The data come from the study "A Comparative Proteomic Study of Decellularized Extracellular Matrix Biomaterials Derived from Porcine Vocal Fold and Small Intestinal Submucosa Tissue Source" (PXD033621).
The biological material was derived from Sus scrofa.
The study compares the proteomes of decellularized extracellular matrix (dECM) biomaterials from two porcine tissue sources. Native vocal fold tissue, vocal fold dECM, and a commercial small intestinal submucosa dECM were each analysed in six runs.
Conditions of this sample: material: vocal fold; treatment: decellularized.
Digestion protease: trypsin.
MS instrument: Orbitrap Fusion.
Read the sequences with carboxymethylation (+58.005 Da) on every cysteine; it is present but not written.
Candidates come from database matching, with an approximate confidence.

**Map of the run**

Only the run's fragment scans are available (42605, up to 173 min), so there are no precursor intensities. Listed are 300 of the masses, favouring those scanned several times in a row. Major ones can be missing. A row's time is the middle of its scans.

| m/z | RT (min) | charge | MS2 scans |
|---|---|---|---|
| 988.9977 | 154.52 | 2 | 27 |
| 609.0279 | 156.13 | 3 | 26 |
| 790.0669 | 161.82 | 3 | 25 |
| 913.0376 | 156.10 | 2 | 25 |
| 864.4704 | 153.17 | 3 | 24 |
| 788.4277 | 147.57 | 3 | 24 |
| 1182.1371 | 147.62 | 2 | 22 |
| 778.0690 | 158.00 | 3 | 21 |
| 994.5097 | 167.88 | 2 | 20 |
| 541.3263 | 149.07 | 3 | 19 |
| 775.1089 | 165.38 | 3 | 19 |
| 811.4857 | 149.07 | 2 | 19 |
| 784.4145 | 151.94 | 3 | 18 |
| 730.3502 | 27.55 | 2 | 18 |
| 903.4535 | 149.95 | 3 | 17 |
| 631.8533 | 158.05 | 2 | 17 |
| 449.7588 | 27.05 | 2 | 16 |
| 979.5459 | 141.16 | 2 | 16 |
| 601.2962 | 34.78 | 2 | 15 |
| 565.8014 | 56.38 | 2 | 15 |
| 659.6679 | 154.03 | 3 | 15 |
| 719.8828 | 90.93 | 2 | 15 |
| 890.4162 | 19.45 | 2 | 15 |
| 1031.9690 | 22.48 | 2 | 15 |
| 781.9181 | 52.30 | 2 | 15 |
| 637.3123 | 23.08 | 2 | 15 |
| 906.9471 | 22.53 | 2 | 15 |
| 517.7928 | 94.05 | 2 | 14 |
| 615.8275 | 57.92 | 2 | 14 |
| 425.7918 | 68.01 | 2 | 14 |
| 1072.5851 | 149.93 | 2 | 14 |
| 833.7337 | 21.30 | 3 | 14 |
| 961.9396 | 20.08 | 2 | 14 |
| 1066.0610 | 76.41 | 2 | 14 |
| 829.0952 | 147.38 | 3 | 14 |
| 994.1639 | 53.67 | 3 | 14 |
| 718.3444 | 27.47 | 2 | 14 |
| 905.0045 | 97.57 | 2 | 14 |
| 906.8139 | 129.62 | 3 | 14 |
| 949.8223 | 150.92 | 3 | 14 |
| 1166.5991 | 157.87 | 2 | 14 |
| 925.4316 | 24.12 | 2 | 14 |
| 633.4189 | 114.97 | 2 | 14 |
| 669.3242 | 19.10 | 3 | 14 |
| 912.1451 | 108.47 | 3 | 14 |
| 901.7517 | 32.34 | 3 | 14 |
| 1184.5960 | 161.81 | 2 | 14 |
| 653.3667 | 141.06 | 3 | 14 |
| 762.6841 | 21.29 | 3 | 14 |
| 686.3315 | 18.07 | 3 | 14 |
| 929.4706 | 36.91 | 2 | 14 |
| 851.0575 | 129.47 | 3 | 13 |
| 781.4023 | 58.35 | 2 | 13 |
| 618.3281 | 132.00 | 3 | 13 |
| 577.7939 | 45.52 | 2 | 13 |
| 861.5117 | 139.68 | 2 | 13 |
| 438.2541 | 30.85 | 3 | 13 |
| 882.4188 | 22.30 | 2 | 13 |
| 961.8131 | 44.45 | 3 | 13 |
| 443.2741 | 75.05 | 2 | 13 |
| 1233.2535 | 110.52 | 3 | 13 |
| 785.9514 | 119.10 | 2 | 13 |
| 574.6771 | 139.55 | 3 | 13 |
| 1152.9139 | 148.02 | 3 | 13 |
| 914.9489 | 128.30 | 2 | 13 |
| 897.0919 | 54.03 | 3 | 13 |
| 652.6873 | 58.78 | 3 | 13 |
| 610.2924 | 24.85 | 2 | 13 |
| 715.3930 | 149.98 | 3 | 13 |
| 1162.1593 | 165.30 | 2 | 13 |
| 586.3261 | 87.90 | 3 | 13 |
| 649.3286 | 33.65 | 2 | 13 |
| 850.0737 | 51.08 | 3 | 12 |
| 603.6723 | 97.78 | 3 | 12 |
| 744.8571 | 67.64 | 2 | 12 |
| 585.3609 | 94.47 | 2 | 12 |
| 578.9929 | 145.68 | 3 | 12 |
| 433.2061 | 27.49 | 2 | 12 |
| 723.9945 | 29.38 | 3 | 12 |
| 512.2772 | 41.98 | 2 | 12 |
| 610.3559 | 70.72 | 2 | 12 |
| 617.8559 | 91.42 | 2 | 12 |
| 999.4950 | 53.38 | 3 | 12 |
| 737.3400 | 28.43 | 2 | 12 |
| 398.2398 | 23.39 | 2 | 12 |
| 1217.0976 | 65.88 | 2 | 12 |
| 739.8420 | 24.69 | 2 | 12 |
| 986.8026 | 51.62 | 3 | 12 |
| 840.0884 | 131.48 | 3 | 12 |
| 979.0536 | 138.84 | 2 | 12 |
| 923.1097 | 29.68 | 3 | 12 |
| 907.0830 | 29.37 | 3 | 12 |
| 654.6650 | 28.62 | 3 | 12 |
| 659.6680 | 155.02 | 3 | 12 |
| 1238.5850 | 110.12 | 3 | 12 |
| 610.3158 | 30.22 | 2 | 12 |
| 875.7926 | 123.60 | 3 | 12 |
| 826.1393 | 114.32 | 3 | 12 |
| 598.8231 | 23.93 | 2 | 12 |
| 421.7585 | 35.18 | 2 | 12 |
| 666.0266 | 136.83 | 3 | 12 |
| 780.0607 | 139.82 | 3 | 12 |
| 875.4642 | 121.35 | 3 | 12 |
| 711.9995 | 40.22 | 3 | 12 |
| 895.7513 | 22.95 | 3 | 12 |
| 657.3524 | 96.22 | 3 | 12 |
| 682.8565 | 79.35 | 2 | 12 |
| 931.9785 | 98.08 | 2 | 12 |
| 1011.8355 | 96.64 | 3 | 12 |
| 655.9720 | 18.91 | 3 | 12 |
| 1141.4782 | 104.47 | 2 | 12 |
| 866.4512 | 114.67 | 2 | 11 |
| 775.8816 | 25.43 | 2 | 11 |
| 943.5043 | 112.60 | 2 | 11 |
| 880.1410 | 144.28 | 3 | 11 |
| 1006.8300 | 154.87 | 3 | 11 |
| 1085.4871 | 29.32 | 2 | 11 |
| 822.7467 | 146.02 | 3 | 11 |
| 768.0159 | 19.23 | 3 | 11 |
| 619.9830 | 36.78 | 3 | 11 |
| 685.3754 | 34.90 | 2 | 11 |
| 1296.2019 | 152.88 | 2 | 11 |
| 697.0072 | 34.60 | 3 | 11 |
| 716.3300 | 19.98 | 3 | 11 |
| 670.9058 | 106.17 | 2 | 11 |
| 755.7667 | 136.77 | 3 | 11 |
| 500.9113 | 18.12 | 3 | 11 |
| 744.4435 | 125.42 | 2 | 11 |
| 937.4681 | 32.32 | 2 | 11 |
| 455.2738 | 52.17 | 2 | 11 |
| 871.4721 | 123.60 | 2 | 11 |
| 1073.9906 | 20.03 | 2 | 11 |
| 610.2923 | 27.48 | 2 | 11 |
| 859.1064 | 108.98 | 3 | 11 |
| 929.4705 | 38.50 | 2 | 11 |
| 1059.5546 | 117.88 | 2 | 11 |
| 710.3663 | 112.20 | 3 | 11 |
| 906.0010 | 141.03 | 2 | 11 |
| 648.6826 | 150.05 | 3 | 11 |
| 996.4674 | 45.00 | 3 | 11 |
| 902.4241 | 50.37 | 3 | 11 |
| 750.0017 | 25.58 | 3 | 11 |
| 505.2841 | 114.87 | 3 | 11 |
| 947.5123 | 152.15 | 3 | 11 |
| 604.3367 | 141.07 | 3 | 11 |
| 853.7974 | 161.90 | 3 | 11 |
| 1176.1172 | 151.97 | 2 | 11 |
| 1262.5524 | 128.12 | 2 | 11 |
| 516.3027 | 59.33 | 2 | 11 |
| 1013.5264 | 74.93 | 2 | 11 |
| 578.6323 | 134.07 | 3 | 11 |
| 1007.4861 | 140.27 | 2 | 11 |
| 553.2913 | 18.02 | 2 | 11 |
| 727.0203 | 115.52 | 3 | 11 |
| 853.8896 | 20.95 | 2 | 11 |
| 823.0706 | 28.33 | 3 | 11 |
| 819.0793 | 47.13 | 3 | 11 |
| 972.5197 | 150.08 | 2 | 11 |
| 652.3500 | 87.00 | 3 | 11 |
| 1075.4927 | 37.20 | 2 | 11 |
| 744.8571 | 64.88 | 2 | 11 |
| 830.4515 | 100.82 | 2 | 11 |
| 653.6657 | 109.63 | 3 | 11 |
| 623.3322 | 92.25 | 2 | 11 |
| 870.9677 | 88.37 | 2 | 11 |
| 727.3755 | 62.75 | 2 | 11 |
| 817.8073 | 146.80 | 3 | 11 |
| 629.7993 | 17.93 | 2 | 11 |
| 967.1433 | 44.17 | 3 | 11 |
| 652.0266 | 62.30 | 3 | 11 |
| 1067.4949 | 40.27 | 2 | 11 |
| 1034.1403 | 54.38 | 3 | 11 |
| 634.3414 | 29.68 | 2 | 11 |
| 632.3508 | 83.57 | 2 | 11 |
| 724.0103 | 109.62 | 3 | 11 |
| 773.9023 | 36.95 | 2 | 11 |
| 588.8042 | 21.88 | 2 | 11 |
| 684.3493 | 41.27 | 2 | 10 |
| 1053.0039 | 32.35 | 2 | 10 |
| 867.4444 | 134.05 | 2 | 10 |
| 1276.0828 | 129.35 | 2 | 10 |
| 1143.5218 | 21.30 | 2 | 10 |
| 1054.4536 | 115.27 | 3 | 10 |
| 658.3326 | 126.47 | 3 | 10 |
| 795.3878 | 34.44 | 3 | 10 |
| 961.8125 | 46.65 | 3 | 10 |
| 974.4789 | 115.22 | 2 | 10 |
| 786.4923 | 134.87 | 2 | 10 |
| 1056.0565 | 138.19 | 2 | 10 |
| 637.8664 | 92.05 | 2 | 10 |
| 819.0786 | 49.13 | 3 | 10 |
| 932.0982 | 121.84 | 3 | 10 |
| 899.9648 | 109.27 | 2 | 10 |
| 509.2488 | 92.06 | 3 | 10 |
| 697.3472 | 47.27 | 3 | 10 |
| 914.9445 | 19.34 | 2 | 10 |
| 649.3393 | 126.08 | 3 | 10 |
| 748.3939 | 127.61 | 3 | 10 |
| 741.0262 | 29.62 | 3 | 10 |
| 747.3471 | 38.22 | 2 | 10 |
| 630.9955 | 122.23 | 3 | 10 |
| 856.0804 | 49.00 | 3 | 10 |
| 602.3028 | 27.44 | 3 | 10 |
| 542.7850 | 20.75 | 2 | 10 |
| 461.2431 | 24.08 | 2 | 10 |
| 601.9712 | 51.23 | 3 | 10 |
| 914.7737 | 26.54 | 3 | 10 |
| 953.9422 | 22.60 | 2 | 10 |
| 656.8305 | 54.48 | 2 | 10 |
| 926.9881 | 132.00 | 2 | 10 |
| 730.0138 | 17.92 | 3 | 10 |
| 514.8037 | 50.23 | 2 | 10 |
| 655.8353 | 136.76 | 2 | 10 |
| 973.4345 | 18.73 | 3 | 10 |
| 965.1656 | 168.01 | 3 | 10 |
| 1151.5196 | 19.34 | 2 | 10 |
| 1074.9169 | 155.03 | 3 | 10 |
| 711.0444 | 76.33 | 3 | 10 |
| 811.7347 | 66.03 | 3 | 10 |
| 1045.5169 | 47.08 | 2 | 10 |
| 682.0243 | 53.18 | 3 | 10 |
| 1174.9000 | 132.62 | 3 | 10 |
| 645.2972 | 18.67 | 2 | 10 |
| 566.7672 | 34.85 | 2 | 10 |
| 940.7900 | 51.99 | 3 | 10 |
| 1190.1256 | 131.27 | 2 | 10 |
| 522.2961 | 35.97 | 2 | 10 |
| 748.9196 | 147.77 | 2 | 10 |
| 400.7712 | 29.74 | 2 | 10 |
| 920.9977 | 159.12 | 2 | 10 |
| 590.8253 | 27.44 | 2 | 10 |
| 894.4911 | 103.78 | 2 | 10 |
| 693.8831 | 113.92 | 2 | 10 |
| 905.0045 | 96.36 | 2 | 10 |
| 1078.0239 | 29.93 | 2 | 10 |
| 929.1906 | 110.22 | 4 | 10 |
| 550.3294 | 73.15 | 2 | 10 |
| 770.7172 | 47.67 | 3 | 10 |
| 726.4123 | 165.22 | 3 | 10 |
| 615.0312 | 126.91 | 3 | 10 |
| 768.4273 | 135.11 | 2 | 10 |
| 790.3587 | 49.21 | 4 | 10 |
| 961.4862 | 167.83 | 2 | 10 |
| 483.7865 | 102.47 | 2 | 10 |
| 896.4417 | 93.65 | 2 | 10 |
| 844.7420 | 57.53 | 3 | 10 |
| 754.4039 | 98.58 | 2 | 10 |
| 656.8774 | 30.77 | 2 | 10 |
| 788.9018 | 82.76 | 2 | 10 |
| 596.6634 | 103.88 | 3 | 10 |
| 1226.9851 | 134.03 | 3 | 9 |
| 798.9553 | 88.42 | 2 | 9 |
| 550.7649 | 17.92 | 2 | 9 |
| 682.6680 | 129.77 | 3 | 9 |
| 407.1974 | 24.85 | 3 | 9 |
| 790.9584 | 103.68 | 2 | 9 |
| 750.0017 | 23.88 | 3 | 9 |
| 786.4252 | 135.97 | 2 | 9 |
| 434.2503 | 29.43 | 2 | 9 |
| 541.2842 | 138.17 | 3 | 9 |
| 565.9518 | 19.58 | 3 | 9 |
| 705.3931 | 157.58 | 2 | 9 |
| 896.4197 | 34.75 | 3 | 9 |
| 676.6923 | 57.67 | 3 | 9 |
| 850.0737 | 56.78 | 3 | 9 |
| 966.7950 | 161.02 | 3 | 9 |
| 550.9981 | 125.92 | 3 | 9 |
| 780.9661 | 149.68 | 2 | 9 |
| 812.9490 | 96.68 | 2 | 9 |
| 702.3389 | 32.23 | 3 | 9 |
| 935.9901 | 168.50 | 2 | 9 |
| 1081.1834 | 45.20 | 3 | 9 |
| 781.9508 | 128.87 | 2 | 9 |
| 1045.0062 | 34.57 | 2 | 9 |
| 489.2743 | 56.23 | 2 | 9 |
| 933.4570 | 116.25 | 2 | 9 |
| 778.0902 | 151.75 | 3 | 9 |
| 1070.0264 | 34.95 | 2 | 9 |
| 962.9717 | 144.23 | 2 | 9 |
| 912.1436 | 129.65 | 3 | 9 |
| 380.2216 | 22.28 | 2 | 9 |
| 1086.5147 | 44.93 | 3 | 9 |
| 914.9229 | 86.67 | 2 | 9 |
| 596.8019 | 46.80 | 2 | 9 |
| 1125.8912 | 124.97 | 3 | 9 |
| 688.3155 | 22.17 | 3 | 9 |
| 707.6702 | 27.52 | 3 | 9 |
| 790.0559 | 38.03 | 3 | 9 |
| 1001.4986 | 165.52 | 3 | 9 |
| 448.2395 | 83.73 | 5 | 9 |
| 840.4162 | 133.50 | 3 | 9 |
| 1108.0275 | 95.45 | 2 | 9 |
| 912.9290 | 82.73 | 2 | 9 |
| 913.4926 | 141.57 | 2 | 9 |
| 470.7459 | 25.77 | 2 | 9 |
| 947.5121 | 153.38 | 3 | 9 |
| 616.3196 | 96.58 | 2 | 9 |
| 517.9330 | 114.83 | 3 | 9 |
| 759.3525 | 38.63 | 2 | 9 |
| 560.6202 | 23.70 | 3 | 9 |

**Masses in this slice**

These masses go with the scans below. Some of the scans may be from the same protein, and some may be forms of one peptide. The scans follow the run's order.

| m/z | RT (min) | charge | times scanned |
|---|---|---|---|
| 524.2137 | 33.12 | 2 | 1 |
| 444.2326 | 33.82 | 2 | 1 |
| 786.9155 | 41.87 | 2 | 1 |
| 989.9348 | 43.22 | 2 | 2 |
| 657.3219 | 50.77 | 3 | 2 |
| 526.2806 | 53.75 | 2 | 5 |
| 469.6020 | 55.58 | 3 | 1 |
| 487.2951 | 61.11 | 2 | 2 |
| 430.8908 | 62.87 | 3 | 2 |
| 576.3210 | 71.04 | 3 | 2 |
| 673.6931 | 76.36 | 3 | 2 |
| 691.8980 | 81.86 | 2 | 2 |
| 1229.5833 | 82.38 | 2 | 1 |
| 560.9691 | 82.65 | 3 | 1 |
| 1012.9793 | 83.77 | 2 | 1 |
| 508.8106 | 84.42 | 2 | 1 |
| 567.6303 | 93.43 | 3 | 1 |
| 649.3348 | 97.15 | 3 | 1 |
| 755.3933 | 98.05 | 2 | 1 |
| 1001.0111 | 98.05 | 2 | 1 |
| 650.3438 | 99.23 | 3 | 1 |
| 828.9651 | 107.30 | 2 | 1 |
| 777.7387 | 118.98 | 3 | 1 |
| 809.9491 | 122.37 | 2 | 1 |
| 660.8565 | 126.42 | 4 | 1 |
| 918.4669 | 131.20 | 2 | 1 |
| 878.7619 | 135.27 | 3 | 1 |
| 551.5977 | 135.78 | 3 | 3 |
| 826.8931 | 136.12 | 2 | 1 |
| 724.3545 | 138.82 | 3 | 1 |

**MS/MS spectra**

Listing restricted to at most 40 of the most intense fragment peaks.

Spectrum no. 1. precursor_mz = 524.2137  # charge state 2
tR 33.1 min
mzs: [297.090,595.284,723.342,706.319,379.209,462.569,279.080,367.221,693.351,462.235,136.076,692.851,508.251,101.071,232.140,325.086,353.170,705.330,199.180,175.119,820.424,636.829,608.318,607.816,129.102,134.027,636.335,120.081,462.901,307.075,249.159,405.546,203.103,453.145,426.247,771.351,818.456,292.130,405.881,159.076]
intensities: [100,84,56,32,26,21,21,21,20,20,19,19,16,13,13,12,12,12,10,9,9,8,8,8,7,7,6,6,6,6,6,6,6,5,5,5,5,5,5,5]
Fragment ions:
101.071 imm Q
120.081 imm F
134.027 a1
136.076 imm Y
175.119 y1
232.140 y2
292.130 YQ internal
297.090 a2
307.075 b2-H2O
325.086 b2
353.170 y6-H2O^2
379.209 y3
453.145 b3
508.251 y4
595.284 y5
705.330 y6-H2O
706.319 y6-NH3
723.342 y6
Likeliest peptide: CYQSEFGR
Posterior probability: 99%
Other candidates: none found

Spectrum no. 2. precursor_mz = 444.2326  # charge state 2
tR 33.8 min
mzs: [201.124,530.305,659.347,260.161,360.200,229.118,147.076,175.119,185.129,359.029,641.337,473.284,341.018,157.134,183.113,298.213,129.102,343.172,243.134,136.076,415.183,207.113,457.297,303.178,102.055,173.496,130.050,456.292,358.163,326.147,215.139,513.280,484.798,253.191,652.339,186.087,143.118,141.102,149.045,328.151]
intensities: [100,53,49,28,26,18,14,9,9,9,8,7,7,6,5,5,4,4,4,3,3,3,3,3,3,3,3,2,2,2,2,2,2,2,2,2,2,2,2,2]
Fragment ions:
102.055 imm E
175.119 y1
186.087 GQ internal
201.124 a2
215.139 LE-CO internal
229.118 b2
243.134 LE internal
303.178 y2
343.172 y3-NH3
358.163 b3
360.200 y3
415.183 b4
473.284 y4
513.280 y5-NH3
530.305 y5
641.337 y6-H2O
659.347 y6
Likeliest peptide: DLEGLGQR
Posterior probability: 99%
Other candidates: none found

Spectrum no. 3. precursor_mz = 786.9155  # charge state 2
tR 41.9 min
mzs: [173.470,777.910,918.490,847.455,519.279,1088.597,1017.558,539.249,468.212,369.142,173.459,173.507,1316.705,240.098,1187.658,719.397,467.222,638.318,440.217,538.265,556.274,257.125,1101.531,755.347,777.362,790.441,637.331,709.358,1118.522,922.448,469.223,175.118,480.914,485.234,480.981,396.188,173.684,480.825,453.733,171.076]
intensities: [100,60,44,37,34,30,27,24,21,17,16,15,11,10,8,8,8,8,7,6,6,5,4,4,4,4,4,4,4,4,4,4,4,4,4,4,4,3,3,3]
Fragment ions:
240.098 b2-NH3
257.125 b2
369.142 b3-NH3
467.222 b4-H2O
468.212 b4-NH3
485.234 b4
519.279 y5
538.265 b5-H2O
539.249 b5-NH3
556.274 b5
637.331 b6-H2O
638.318 b6-NH3
709.358 b7-NH3
719.397 y7
777.910 precursor-H2O^2
790.441 y8
847.455 y9
918.490 y10
1017.558 y11
1088.597 y12
1187.658 y13
1316.705 y14
Likeliest peptide: QQEVAVAGASLPTSSK
Posterior probability: 99%
Other candidates: none found

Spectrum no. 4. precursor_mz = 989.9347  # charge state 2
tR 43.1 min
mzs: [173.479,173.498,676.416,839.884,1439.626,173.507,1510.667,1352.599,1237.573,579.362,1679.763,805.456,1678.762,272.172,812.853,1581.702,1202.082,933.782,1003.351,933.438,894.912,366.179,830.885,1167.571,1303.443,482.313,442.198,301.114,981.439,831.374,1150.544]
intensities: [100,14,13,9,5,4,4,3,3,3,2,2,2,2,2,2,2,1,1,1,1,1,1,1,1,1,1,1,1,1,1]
Fragment ions:
272.172 y2
301.114 b3
482.313 y4
579.362 y5
676.416 y6
805.456 y7
830.885 y16-H2O^2
831.374 y16-NH3^2
839.884 y16^2
894.912 y17-H2O^2
1150.544 y10
1237.573 y11
1303.443 b13
1352.599 y12
1439.626 y13
1510.667 y14
1581.702 y15
1678.762 y16
1679.763 y16+i
Likeliest peptide: GDQPAASDSDDDEPPPLPR
Posterior probability: 99%
Other candidates: none found

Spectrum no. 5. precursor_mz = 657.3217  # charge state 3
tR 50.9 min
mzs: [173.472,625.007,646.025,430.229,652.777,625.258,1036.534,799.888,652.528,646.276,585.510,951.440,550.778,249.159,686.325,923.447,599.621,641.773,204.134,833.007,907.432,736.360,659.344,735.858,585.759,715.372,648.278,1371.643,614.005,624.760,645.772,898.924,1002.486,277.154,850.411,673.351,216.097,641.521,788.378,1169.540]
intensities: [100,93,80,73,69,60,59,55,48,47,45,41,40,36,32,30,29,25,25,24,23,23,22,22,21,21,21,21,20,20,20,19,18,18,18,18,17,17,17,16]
Fragment ions:
204.134 y2
430.229 y4
673.351 y6
686.325 y12^2
735.858 y13^2
736.360 y13^2+i
788.378 y7
799.888 y15^2
850.411 y16^2
898.924 y17-NH3^2
907.432 y17^2
951.440 y8
1002.486 b11-NH3
1371.643 y12
Likeliest peptide: GVNTGAVGSYIYDKDPEGK
Posterior probability: 99%
Other candidates: none found

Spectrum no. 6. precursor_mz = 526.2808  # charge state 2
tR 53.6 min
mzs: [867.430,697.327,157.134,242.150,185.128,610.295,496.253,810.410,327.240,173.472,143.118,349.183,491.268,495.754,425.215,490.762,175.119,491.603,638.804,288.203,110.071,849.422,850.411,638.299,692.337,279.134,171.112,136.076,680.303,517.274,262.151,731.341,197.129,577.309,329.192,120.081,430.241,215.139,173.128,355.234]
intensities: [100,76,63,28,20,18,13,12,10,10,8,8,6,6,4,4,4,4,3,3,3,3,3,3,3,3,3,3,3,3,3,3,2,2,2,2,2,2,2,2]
Fragment ions:
120.081 imm F
143.118 LG-CO internal
157.134 a2
171.112 LG internal
175.119 y1
185.128 b2
242.150 b3
262.151 y2
327.240 a4
349.183 y3
355.234 b4
425.215 y8-H2O^2
490.762 y9^2
496.253 y4
517.274 precursor-H2O^2
610.295 y5
680.303 y6-NH3
697.327 y6
810.410 y7
849.422 y8-H2O
850.411 y8-NH3
867.430 y8
Likeliest peptide: ALGLSNFSSR
Posterior probability: 99%
Other candidates: none found

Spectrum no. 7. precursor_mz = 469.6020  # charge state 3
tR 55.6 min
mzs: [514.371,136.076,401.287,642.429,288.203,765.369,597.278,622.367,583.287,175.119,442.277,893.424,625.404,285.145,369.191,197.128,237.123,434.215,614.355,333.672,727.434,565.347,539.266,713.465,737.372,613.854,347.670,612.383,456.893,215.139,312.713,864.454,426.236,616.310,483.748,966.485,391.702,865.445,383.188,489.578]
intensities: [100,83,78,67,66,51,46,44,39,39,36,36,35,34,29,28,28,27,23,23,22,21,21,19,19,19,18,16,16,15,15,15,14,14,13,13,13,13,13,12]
Fragment ions:
136.076 imm Y
175.119 y1
288.203 y2
347.670 b5^2
383.188 b6^2
401.287 y3
434.215 b3
514.371 y4
565.347 y9^2
597.278 b4
613.854 y10-NH3^2
614.355 y10-NH3^2+i
622.367 y10^2
625.404 y5-NH3
642.429 y5
713.465 y6
737.372 a6
765.369 b6
893.424 b7
Likeliest peptide: YNRYPAQILLR
Posterior probability: 99%
Other candidates: none found

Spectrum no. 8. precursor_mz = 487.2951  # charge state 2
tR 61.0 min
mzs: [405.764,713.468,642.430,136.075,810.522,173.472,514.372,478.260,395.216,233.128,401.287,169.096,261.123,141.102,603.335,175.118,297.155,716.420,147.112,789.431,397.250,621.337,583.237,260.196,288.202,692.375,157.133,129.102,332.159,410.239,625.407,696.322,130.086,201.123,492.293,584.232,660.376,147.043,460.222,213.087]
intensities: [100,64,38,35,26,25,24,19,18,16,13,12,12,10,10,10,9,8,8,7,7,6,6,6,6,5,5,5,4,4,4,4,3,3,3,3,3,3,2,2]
Relative to scan 7, the neutral mass is about 433.21 Da lighter. Shared peaks include scan 7's y1, y2, y3, y4, y5 and y6. Shifted by that mass, divided by the ion's charge: that scan's b6 to 332.159 (b3 here), b7 to 460.222 (b4 here), y10^2 to 405.764 (y7^2 here).
Fragment ions:
136.075 imm Y
141.102 PA-CO internal
169.096 PA internal
175.118 y1
233.128 a2
261.123 b2
288.202 y2
297.155 PAQ internal
332.159 b3
397.250 y7-NH3^2
401.287 y3
405.764 y7^2
410.239 PAQI internal
460.222 b4
514.372 y4
625.407 y5-NH3
642.430 y5
713.468 y6
810.522 y7
Likeliest peptide: YPAQILLR
Posterior probability: 99%
Other candidates: none found

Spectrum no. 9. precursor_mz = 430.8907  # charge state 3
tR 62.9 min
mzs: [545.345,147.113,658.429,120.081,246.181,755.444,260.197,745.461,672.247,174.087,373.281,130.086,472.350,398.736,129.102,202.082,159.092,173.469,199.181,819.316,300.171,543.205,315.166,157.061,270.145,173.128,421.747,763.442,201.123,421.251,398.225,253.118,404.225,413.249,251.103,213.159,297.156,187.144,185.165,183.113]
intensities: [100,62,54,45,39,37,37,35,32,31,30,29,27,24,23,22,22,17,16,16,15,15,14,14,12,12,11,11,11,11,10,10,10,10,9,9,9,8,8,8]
Fragment ions: no ion series assigned
Likeliest peptide: unassigned

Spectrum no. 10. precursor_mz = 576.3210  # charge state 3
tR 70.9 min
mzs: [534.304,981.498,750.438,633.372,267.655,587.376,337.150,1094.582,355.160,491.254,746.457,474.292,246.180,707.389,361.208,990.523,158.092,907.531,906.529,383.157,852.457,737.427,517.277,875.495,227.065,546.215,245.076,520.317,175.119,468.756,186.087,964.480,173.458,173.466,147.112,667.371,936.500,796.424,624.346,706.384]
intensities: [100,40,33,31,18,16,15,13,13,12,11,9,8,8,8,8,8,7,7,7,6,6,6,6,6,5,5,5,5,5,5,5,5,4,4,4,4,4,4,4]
Fragment ions:
158.092 a2
175.119 y1
186.087 b2
227.065 DE-H2O internal
245.076 DE internal
267.655 y4^2
491.254 b9^2
517.277 y4-NH3
534.304 y4
624.346 b6
633.372 y5
737.427 b7
746.457 y6
852.457 b8
875.495 y7
964.480 b9-NH3
981.498 b9
990.523 y8
1094.582 b10
Likeliest peptide: NANKPVLDEIVPVYR
Posterior probability: 99%
Other candidates: none found

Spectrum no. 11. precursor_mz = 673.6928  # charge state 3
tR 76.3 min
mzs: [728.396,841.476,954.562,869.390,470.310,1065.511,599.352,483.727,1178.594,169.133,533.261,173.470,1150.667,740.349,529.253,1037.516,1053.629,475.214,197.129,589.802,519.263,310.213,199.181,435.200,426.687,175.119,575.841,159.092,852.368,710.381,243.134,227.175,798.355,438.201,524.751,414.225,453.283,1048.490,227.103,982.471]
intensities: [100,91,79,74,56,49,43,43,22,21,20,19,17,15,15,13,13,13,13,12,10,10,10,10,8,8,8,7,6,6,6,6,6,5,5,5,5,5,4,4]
Fragment ions:
159.092 imm W
169.133 PV-CO internal
175.119 y1
197.129 PV internal
199.181 LL-CO internal
227.103 EP internal
227.175 LL internal
243.134 LE internal
310.213 PVL internal
414.225 b3
426.687 b7-NH3^2
435.200 b7^2
438.201 PNEP internal
453.283 y4-NH3
470.310 y4
475.214 b8-NH3^2
483.727 b8^2
524.751 b9-NH3^2
529.253 b4
533.261 b9^2
575.841 y10^2
589.802 b10^2
599.352 y5
710.381 y6-H2O
728.396 y6
740.349 b6
841.476 y7
852.368 b7-NH3
869.390 b7
954.562 y8
1037.516 a9
1048.490 b9-NH3
1053.629 y9
1065.511 b9
1178.594 b10
Likeliest peptide: AWRDPNEPVLLEEPVVR
Posterior probability: 99%
Other candidates: none found

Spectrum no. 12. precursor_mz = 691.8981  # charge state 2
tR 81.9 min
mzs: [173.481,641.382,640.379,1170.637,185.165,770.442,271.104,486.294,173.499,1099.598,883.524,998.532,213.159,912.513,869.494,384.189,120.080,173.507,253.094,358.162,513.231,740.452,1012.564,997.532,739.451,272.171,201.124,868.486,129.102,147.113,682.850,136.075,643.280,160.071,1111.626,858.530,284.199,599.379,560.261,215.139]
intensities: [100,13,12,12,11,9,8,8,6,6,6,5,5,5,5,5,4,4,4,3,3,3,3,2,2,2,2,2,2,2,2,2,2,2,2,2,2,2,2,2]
Fragment ions:
129.102 y1-H2O
147.113 y1
185.165 a2
213.159 b2
284.199 b3
486.294 y4
599.379 y5
770.442 y7
883.524 y8
1012.564 y9
1099.598 y10
1170.637 y11
Likeliest peptide: VIASELGNLPELK
Posterior probability: 99%
Other candidates: none found

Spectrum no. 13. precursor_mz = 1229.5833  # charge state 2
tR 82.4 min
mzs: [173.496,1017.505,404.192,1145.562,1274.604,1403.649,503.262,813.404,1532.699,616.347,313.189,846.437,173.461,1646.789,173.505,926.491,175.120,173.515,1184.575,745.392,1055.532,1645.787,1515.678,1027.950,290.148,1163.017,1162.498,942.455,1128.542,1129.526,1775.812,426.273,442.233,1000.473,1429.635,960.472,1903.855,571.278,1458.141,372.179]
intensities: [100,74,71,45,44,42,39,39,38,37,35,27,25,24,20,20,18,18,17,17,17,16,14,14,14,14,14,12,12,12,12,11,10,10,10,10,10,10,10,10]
Fragment ions:
175.120 y1
290.148 y2
313.189 b3
372.179 LEE internal
404.192 y3
426.273 b4
442.233 AQLE internal
503.262 y4
616.347 y5
745.392 y6
813.404 b7
846.437 y7
926.491 b8
960.472 y8
1000.473 y9-NH3
1017.505 y9
1055.532 b9
1128.542 y10-NH3
1145.562 y10
1184.575 b10
1274.604 y11
1403.649 y12
1515.678 y13-NH3
1532.699 y13
1645.787 y14
1646.789 y14+i
1903.855 y16
Likeliest peptide: IAQLEEELEEEQGNTELVNDR
Posterior probability: 99%
Other candidates: none found

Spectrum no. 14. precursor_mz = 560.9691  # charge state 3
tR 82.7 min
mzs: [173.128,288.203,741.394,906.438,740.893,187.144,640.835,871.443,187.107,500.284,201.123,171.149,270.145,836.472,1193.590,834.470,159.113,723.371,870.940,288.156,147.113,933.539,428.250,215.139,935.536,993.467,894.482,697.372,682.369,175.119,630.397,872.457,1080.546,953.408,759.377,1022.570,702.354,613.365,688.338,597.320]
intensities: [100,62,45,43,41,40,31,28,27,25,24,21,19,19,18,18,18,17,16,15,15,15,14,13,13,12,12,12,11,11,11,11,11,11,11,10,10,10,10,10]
Fragment ions:
173.128 a2
175.119 y1
201.123 b2
270.145 b3-H2O
288.156 b3
288.203 y2
500.284 y4
597.320 y11^2
613.365 y5
640.835 y12^2
697.372 y13^2
740.893 y14^2
741.394 y14^2+i
894.482 y8
1080.546 y10
Likeliest peptide: SLSLSLADSGHLPDLR
Posterior probability: 99%
Other candidates: none found

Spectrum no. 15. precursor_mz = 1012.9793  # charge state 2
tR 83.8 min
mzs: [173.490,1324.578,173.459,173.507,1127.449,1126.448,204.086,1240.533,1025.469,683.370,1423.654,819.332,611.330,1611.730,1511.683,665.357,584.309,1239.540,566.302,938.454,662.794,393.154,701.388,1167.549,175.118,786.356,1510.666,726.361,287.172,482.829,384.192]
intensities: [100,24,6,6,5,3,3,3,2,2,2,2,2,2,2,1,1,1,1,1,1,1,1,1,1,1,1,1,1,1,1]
Fragment ions:
175.118 y1
584.309 b7-H2O
611.330 y5
662.794 y12^2
683.370 b8-H2O
701.388 b8
726.361 y6
1025.469 y9
1324.578 y12
1423.654 y13
1510.666 y14
1611.730 y15
Likeliest peptide: GTGVVTSVPSDSPDDFAAFR
Posterior probability: 90%
Other candidates: none found

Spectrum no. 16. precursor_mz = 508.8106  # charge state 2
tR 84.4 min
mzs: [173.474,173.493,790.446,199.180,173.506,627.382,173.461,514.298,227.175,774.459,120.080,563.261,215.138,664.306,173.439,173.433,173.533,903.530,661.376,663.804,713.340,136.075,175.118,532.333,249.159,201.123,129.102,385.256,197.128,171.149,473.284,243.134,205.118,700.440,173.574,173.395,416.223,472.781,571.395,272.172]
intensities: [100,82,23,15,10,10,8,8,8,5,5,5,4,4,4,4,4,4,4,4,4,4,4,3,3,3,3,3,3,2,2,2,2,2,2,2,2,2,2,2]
Fragment ions:
136.075 imm Y
175.118 y1
199.180 a2
227.175 b2
272.172 y2
385.256 y3
514.298 y4
627.382 y5
790.446 y6
903.530 y7
Likeliest peptide: ILYLEIPR
Posterior probability: 99%
Other candidates: none found

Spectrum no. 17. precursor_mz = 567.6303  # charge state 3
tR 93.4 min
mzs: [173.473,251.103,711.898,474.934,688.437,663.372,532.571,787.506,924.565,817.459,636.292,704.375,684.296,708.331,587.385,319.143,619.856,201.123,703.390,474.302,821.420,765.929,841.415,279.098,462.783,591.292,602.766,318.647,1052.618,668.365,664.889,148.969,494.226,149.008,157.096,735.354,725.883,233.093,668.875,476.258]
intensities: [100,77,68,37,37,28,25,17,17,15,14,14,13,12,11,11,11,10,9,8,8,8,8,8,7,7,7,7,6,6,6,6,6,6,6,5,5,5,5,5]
Fragment ions:
201.123 VT internal
251.103 a2
279.098 b2
462.783 y8^2
474.302 y4
474.934 y12^3
587.385 y5
619.856 y10^2
636.292 PSWQH internal
663.372 y11^2
688.437 y6
703.390 y12-NH3^2
711.898 y12^2
735.354 PSWQHV internal
787.506 y7
924.565 y8
1052.618 y9
Likeliest peptide: DYPSWQHVTLSVLR
Posterior probability: 99%
Other candidates: none found

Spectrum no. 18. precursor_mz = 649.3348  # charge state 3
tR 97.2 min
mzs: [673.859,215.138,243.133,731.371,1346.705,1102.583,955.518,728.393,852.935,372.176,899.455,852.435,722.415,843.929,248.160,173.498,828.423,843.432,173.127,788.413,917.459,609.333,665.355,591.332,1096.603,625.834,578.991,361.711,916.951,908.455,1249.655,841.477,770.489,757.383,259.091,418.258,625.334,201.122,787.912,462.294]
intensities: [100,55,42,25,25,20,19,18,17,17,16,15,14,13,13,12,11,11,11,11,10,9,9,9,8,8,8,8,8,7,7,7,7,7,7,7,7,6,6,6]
Fragment ions:
215.138 a2
243.133 b2
248.160 y2
259.091 EE internal
372.176 b3
462.294 y4
591.332 y5
625.334 y10^2
625.834 y10^2+i
673.859 y11^2
728.393 y6
731.371 y12^2
787.912 y13^2
788.413 y13^2+i
841.477 y7
843.432 y14-H2O^2
843.929 y14-NH3^2
852.435 y14^2
852.935 y14^2+i
916.951 y15^2
917.459 y15^2+i
955.518 y8
1102.583 y9
1249.655 y10
1346.705 y11
Likeliest peptide: IEELDPFFNLHETITK
Posterior probability: 99%
Other candidates: none found

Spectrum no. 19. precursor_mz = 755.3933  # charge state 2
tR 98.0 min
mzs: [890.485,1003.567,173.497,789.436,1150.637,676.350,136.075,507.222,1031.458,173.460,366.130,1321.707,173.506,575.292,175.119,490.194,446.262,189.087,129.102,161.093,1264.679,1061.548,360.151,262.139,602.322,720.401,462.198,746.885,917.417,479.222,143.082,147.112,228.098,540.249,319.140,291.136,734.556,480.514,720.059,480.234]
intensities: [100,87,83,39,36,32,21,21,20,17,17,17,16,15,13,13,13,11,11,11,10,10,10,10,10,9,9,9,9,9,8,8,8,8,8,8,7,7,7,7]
Fragment ions:
129.102 y1-H2O
147.112 y1
161.093 a2
189.087 b2
228.098 b3-H2O
262.139 y2
319.140 GNF internal
360.151 b4
446.262 y4
479.222 a5
490.194 b5-NH3
507.222 b5
676.350 y6
746.885 precursor-NH3^2
789.436 y7
890.485 y8
1003.567 y9
1150.637 y10
1264.679 y11
1321.707 y12
Likeliest peptide: STGNFLTLTEALDK
Posterior probability: 99%
Other candidates: none found

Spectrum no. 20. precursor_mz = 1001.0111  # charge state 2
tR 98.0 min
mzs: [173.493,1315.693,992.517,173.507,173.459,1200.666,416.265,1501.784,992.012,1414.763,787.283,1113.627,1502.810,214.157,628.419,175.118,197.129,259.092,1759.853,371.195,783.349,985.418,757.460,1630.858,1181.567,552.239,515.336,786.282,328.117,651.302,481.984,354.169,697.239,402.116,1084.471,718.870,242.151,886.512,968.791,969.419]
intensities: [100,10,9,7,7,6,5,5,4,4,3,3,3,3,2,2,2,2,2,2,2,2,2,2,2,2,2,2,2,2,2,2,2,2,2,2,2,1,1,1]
Fragment ions:
175.118 y1
214.157 a2
242.151 b2
354.169 b3-NH3
371.195 b3
416.265 y3
515.336 y4
628.419 y5
757.460 y6
783.349 b7-H2O
886.512 y7
992.012 precursor-H2O^2
992.517 precursor-NH3^2
1113.627 y9
1200.666 y10
1315.693 y11
1414.763 y12
1501.784 y13
1630.858 y14
Likeliest peptide: QLEESVDSLNEELVQLR
Posterior probability: 99%
Other candidates: none found

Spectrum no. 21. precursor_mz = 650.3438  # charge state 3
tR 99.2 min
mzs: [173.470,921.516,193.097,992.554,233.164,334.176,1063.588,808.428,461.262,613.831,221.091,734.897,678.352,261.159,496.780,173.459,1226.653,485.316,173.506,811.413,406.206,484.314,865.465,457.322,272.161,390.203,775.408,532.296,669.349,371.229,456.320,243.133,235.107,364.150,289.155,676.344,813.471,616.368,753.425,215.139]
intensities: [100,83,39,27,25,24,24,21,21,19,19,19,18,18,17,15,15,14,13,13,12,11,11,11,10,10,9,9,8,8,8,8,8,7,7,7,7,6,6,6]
Fragment ions:
193.097 a2
215.139 LE-CO internal
221.091 b2
233.164 IF-CO internal
235.107 YA internal
243.133 LE internal
261.159 IF internal
334.176 b3
364.150 EYA internal
390.203 FLE internal
461.262 y9^2
496.780 y10^2
532.296 y11^2
613.831 y12^2
616.368 y6
669.349 y13-H2O^2
678.352 y13^2
734.897 y14^2
753.425 y7
808.428 y15^2
921.516 y9
992.554 y10
1063.588 y11
1226.653 y12
Likeliest peptide: GYIFLEYAAPAHALDAVK
Posterior probability: 99%
Other candidates: none found

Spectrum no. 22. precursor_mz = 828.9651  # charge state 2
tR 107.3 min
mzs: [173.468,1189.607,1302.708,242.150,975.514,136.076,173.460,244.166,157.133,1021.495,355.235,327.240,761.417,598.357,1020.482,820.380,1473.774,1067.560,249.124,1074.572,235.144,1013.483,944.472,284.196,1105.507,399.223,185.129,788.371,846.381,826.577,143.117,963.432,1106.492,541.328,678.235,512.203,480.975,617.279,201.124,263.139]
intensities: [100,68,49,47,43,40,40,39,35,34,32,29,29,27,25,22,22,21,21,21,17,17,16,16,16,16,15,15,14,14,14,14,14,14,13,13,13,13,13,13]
Fragment ions:
136.076 imm Y
157.133 a2
185.129 b2
201.124 SI internal
235.144 VY-CO internal
242.150 b3
244.166 y2
263.139 VY internal
284.196 IGL internal
327.240 a4
355.235 b4
399.223 GLLD internal
541.328 y5
598.357 y6
761.417 y7
975.514 y9
1074.572 y10
1189.607 y11
1302.708 y12
Likeliest peptide: AIGLLDVDVYGPSIPK
Posterior probability: 99%
Other candidates: none found

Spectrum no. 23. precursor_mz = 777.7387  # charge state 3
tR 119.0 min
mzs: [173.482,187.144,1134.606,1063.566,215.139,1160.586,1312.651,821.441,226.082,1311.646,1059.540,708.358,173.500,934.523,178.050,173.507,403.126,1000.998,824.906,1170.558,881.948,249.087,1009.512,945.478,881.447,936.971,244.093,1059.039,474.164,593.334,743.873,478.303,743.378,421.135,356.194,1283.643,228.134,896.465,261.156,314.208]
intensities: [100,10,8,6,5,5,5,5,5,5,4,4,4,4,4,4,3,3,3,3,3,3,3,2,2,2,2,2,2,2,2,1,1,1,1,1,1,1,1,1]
Fragment ions:
187.144 a2
215.139 b2
261.156 y2
314.208 b3
743.378 y12^2
743.873 y12^2+i
824.906 y13^2
881.447 y14^2
881.948 y14^2+i
896.465 y7
936.971 y15-NH3^2
945.478 y15^2
1000.998 y16-NH3^2
1009.512 y16^2
1059.039 y17^2
1059.540 y17^2+i
1170.558 y9
1283.643 y10
Likeliest peptide: TLVQQLYTTLCIEQHQLNK
Posterior probability: 99%
Other candidates: none found

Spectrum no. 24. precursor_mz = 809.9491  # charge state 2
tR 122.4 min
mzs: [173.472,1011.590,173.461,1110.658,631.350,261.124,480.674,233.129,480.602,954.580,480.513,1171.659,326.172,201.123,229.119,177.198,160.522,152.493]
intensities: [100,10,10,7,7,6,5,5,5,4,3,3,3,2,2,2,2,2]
Fragment ions:
631.350 y5
954.580 y8
1011.590 y9
1110.658 y10
Likeliest peptide: FTPYVGPIIPCILK
Posterior probability: 90%
Other candidates: none found

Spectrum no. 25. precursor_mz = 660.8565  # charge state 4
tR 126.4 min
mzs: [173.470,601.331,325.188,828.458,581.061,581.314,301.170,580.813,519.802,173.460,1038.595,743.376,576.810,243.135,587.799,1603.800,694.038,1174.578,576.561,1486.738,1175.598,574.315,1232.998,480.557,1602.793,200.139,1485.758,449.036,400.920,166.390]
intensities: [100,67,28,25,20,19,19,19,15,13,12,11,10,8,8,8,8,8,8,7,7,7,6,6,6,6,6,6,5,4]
Fragment ions:
301.170 y5^2
325.188 PLN internal
519.802 y9^2
587.799 b10^2
601.331 y5
743.376 b13-H2O^2
828.458 y7
1038.595 y9
Likeliest peptide: LSFLYLDHNALESVPLNLPESLR
Posterior probability: 60%
Other candidates: none found

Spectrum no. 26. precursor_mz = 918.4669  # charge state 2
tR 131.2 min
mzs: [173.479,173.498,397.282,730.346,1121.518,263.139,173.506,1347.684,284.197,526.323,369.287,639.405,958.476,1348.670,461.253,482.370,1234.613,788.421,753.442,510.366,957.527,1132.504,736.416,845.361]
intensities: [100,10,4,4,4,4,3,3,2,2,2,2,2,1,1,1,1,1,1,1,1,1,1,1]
Fragment ions:
730.346 y6
845.361 y7
1121.518 y9
1234.613 y10
1347.684 y11
Likeliest peptide: AGFGGVLLYIDPCDLPK
Posterior probability: 90%
Other candidates: none found

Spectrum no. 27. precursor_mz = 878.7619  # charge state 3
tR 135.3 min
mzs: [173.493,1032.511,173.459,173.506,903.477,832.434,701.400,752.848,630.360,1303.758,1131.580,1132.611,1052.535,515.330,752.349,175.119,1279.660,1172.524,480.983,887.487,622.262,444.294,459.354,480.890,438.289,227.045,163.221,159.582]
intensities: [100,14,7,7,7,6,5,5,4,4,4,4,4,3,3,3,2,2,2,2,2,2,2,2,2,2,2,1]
Fragment ions:
175.119 y1
444.294 y4
515.330 y5
630.360 y6
701.400 y7
832.434 y8
903.477 y9
1032.511 y10
1131.580 y11
Likeliest peptide: LALADAGDTVEDANFVEAMADAGVLR
Posterior probability: 90%
Other candidates: none found

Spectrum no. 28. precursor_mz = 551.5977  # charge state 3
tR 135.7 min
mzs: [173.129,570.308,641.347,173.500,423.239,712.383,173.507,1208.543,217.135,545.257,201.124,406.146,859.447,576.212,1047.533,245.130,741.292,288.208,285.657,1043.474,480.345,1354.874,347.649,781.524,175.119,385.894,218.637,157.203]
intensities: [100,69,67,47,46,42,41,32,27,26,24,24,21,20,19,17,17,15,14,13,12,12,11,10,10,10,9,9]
Fragment ions:
173.129 a2
175.119 y1
201.124 b2
217.135 PF-CO internal
245.130 PF internal
285.657 y4^2
406.146 PFC internal
423.239 y3
570.308 y4
641.347 y5
712.383 y6
741.292 PFCSTF internal
859.447 y7
1047.533 y9
1208.543 y10
Likeliest peptide: TVPFCSTFAAFFTR
Posterior probability: 99%
Other candidates: none found

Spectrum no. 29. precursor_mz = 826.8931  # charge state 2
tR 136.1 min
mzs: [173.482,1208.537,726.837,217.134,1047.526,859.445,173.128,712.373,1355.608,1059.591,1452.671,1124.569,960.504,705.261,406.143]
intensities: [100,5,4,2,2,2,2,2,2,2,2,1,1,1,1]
The same neutral mass as scan 28, at another charge and at about the same time. The peaks in common include that scan's y6, y7, y9 and y10.
Fragment ions:
173.128 a2
712.373 y6
726.837 y12^2
859.445 y7
960.504 y8
1047.526 y9
1208.537 y10
1355.608 y11
1452.671 y12
Likeliest peptide: TVPFCSTFAAFFTR
Posterior probability: 99%
Other candidates: none found

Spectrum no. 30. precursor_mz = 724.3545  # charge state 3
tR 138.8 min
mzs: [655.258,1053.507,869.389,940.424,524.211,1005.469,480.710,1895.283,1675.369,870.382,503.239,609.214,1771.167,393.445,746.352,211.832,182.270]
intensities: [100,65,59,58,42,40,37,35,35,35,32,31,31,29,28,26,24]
Fragment ions:
524.211 y4
655.258 y5
869.389 y7
940.424 y8
1005.469 b10
1053.507 y9
Likeliest peptide: TQGNVFATDAILATLMSCTR
Posterior probability: 90%
Other candidates: none found

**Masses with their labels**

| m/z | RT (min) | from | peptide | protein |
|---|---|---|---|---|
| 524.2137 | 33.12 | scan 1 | CYQSEFGR | ANXA7 |
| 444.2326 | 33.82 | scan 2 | DLEGLGQR | Myosin-9 (A0A480QL86) |
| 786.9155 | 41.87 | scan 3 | QQEVAVAGASLPTSSK | Golgi resident protein GCP60 (A0A8D1CQZ1) |
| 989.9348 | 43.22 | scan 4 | GDQPAASDSDDDEPPPLPR | PGRMC1 |
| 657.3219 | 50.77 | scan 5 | GVNTGAVGSYIYDKDPEGK | Cysteine-rich protein 2 (A0A8D1Z818) |
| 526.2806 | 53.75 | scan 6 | ALGLSNFSSR | AKR1A1 |
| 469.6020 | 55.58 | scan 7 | YNRYPAQILLR | a variant or close relative of AKR1A1 |
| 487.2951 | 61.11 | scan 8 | YPAQILLR | a variant or close relative of AKR1A1 |
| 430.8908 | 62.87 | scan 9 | no label | - |
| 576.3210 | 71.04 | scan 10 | NANKPVLDEIVPVYR | Golgi resident protein GCP60 (A0A8D1CQZ1) |
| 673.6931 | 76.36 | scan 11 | AWRDPNEPVLLEEPVVR | a variant or close relative of AKR1A1 |
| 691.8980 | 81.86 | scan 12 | VIASELGNLPELK | Leucine--tRNA ligase, cytoplasmic (A0A8D0YLL4) |
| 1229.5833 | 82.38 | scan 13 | IAQLEEELEEEQGNTELVNDR | Myosin-9 (A0A480QL86) |
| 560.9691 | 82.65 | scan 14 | SLSLSLADSGHLPDLR | PKP3 |
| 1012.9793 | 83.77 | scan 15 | GTGVVTSVPSDSPDDFAAFR | Leucine--tRNA ligase, cytoplasmic (A0A8D0YLL4) |
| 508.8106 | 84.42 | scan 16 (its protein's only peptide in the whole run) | ILYLEIPR | PNKP (rests on one peptide) |
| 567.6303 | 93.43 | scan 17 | DYPSWQHVTLSVLR | Leucine--tRNA ligase, cytoplasmic (A0A8D0YLL4) |
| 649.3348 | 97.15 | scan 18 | IEELDPFFNLHETITK | N-acetylated alpha-linked acidic dipeptidase like 2 (A0A8D1L2T9) |
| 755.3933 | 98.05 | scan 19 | STGNFLTLTEALDK | Leucine--tRNA ligase, cytoplasmic (A0A8D0YLL4) |
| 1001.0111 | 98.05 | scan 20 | QLEESVDSLNEELVQLR | KIF5B |
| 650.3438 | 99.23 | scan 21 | GYIFLEYAAPAHALDAVK | EIF3B |
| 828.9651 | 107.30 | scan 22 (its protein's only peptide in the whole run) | AIGLLDVDVYGPSIPK | NUBPL (rests on one peptide) |
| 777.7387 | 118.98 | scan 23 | TLVQQLYTTLCIEQHQLNK | MCU |
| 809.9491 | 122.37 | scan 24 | FTPYVGPIIPCILK | GCN1 |
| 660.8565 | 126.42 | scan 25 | LSFLYLDHNALESVPLNLPESLR (uncertain) | OGN, if the peptide is right |
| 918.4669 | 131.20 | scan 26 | AGFGGVLLYIDPCDLPK | N-acetylated alpha-linked acidic dipeptidase like 2 (A0A8D1L2T9) |
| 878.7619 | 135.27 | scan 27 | LALADAGDTVEDANFVEAMADAGVLR | Leucine--tRNA ligase, cytoplasmic (A0A8D0YLL4) |
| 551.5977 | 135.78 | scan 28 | TVPFCSTFAAFFTR | TKT |
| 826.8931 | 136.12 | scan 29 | TVPFCSTFAAFFTR | TKT |
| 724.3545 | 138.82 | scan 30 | TQGNVFATDAILATLMSCTR | EIF3D |

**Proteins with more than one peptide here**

- Scans 2 and 13: 2 peptides of Myosin-9 (A0A480QL86). These scans cover residues 1400-1407 and 1738-1758 of its 1967 residues.
- Scans 3 and 10: 2 peptides of Golgi resident protein GCP60 (A0A8D1CQZ1). These scans cover residues 307-322 and 470-484 of its 528 residues.
- Scans 6, 7, 8 and 11: 4 peptides of Aldo-keto reductase family 1 member A1 (AKR1A1, P50578) or of its close relatives.
- Scans 12, 15, 17, 19 and 27: 5 peptides of Leucine--tRNA ligase, cytoplasmic (A0A8D0YLL4). These scans cover residues 385-404, 734-747, 755-780, 957-970 and 985-997 of its 1190 residues.
- Scans 18 and 26: 2 peptides of N-acetylated alpha-linked acidic dipeptidase like 2 (A0A8D1L2T9). These scans cover residues 338-354 and 635-650 of its 813 residues.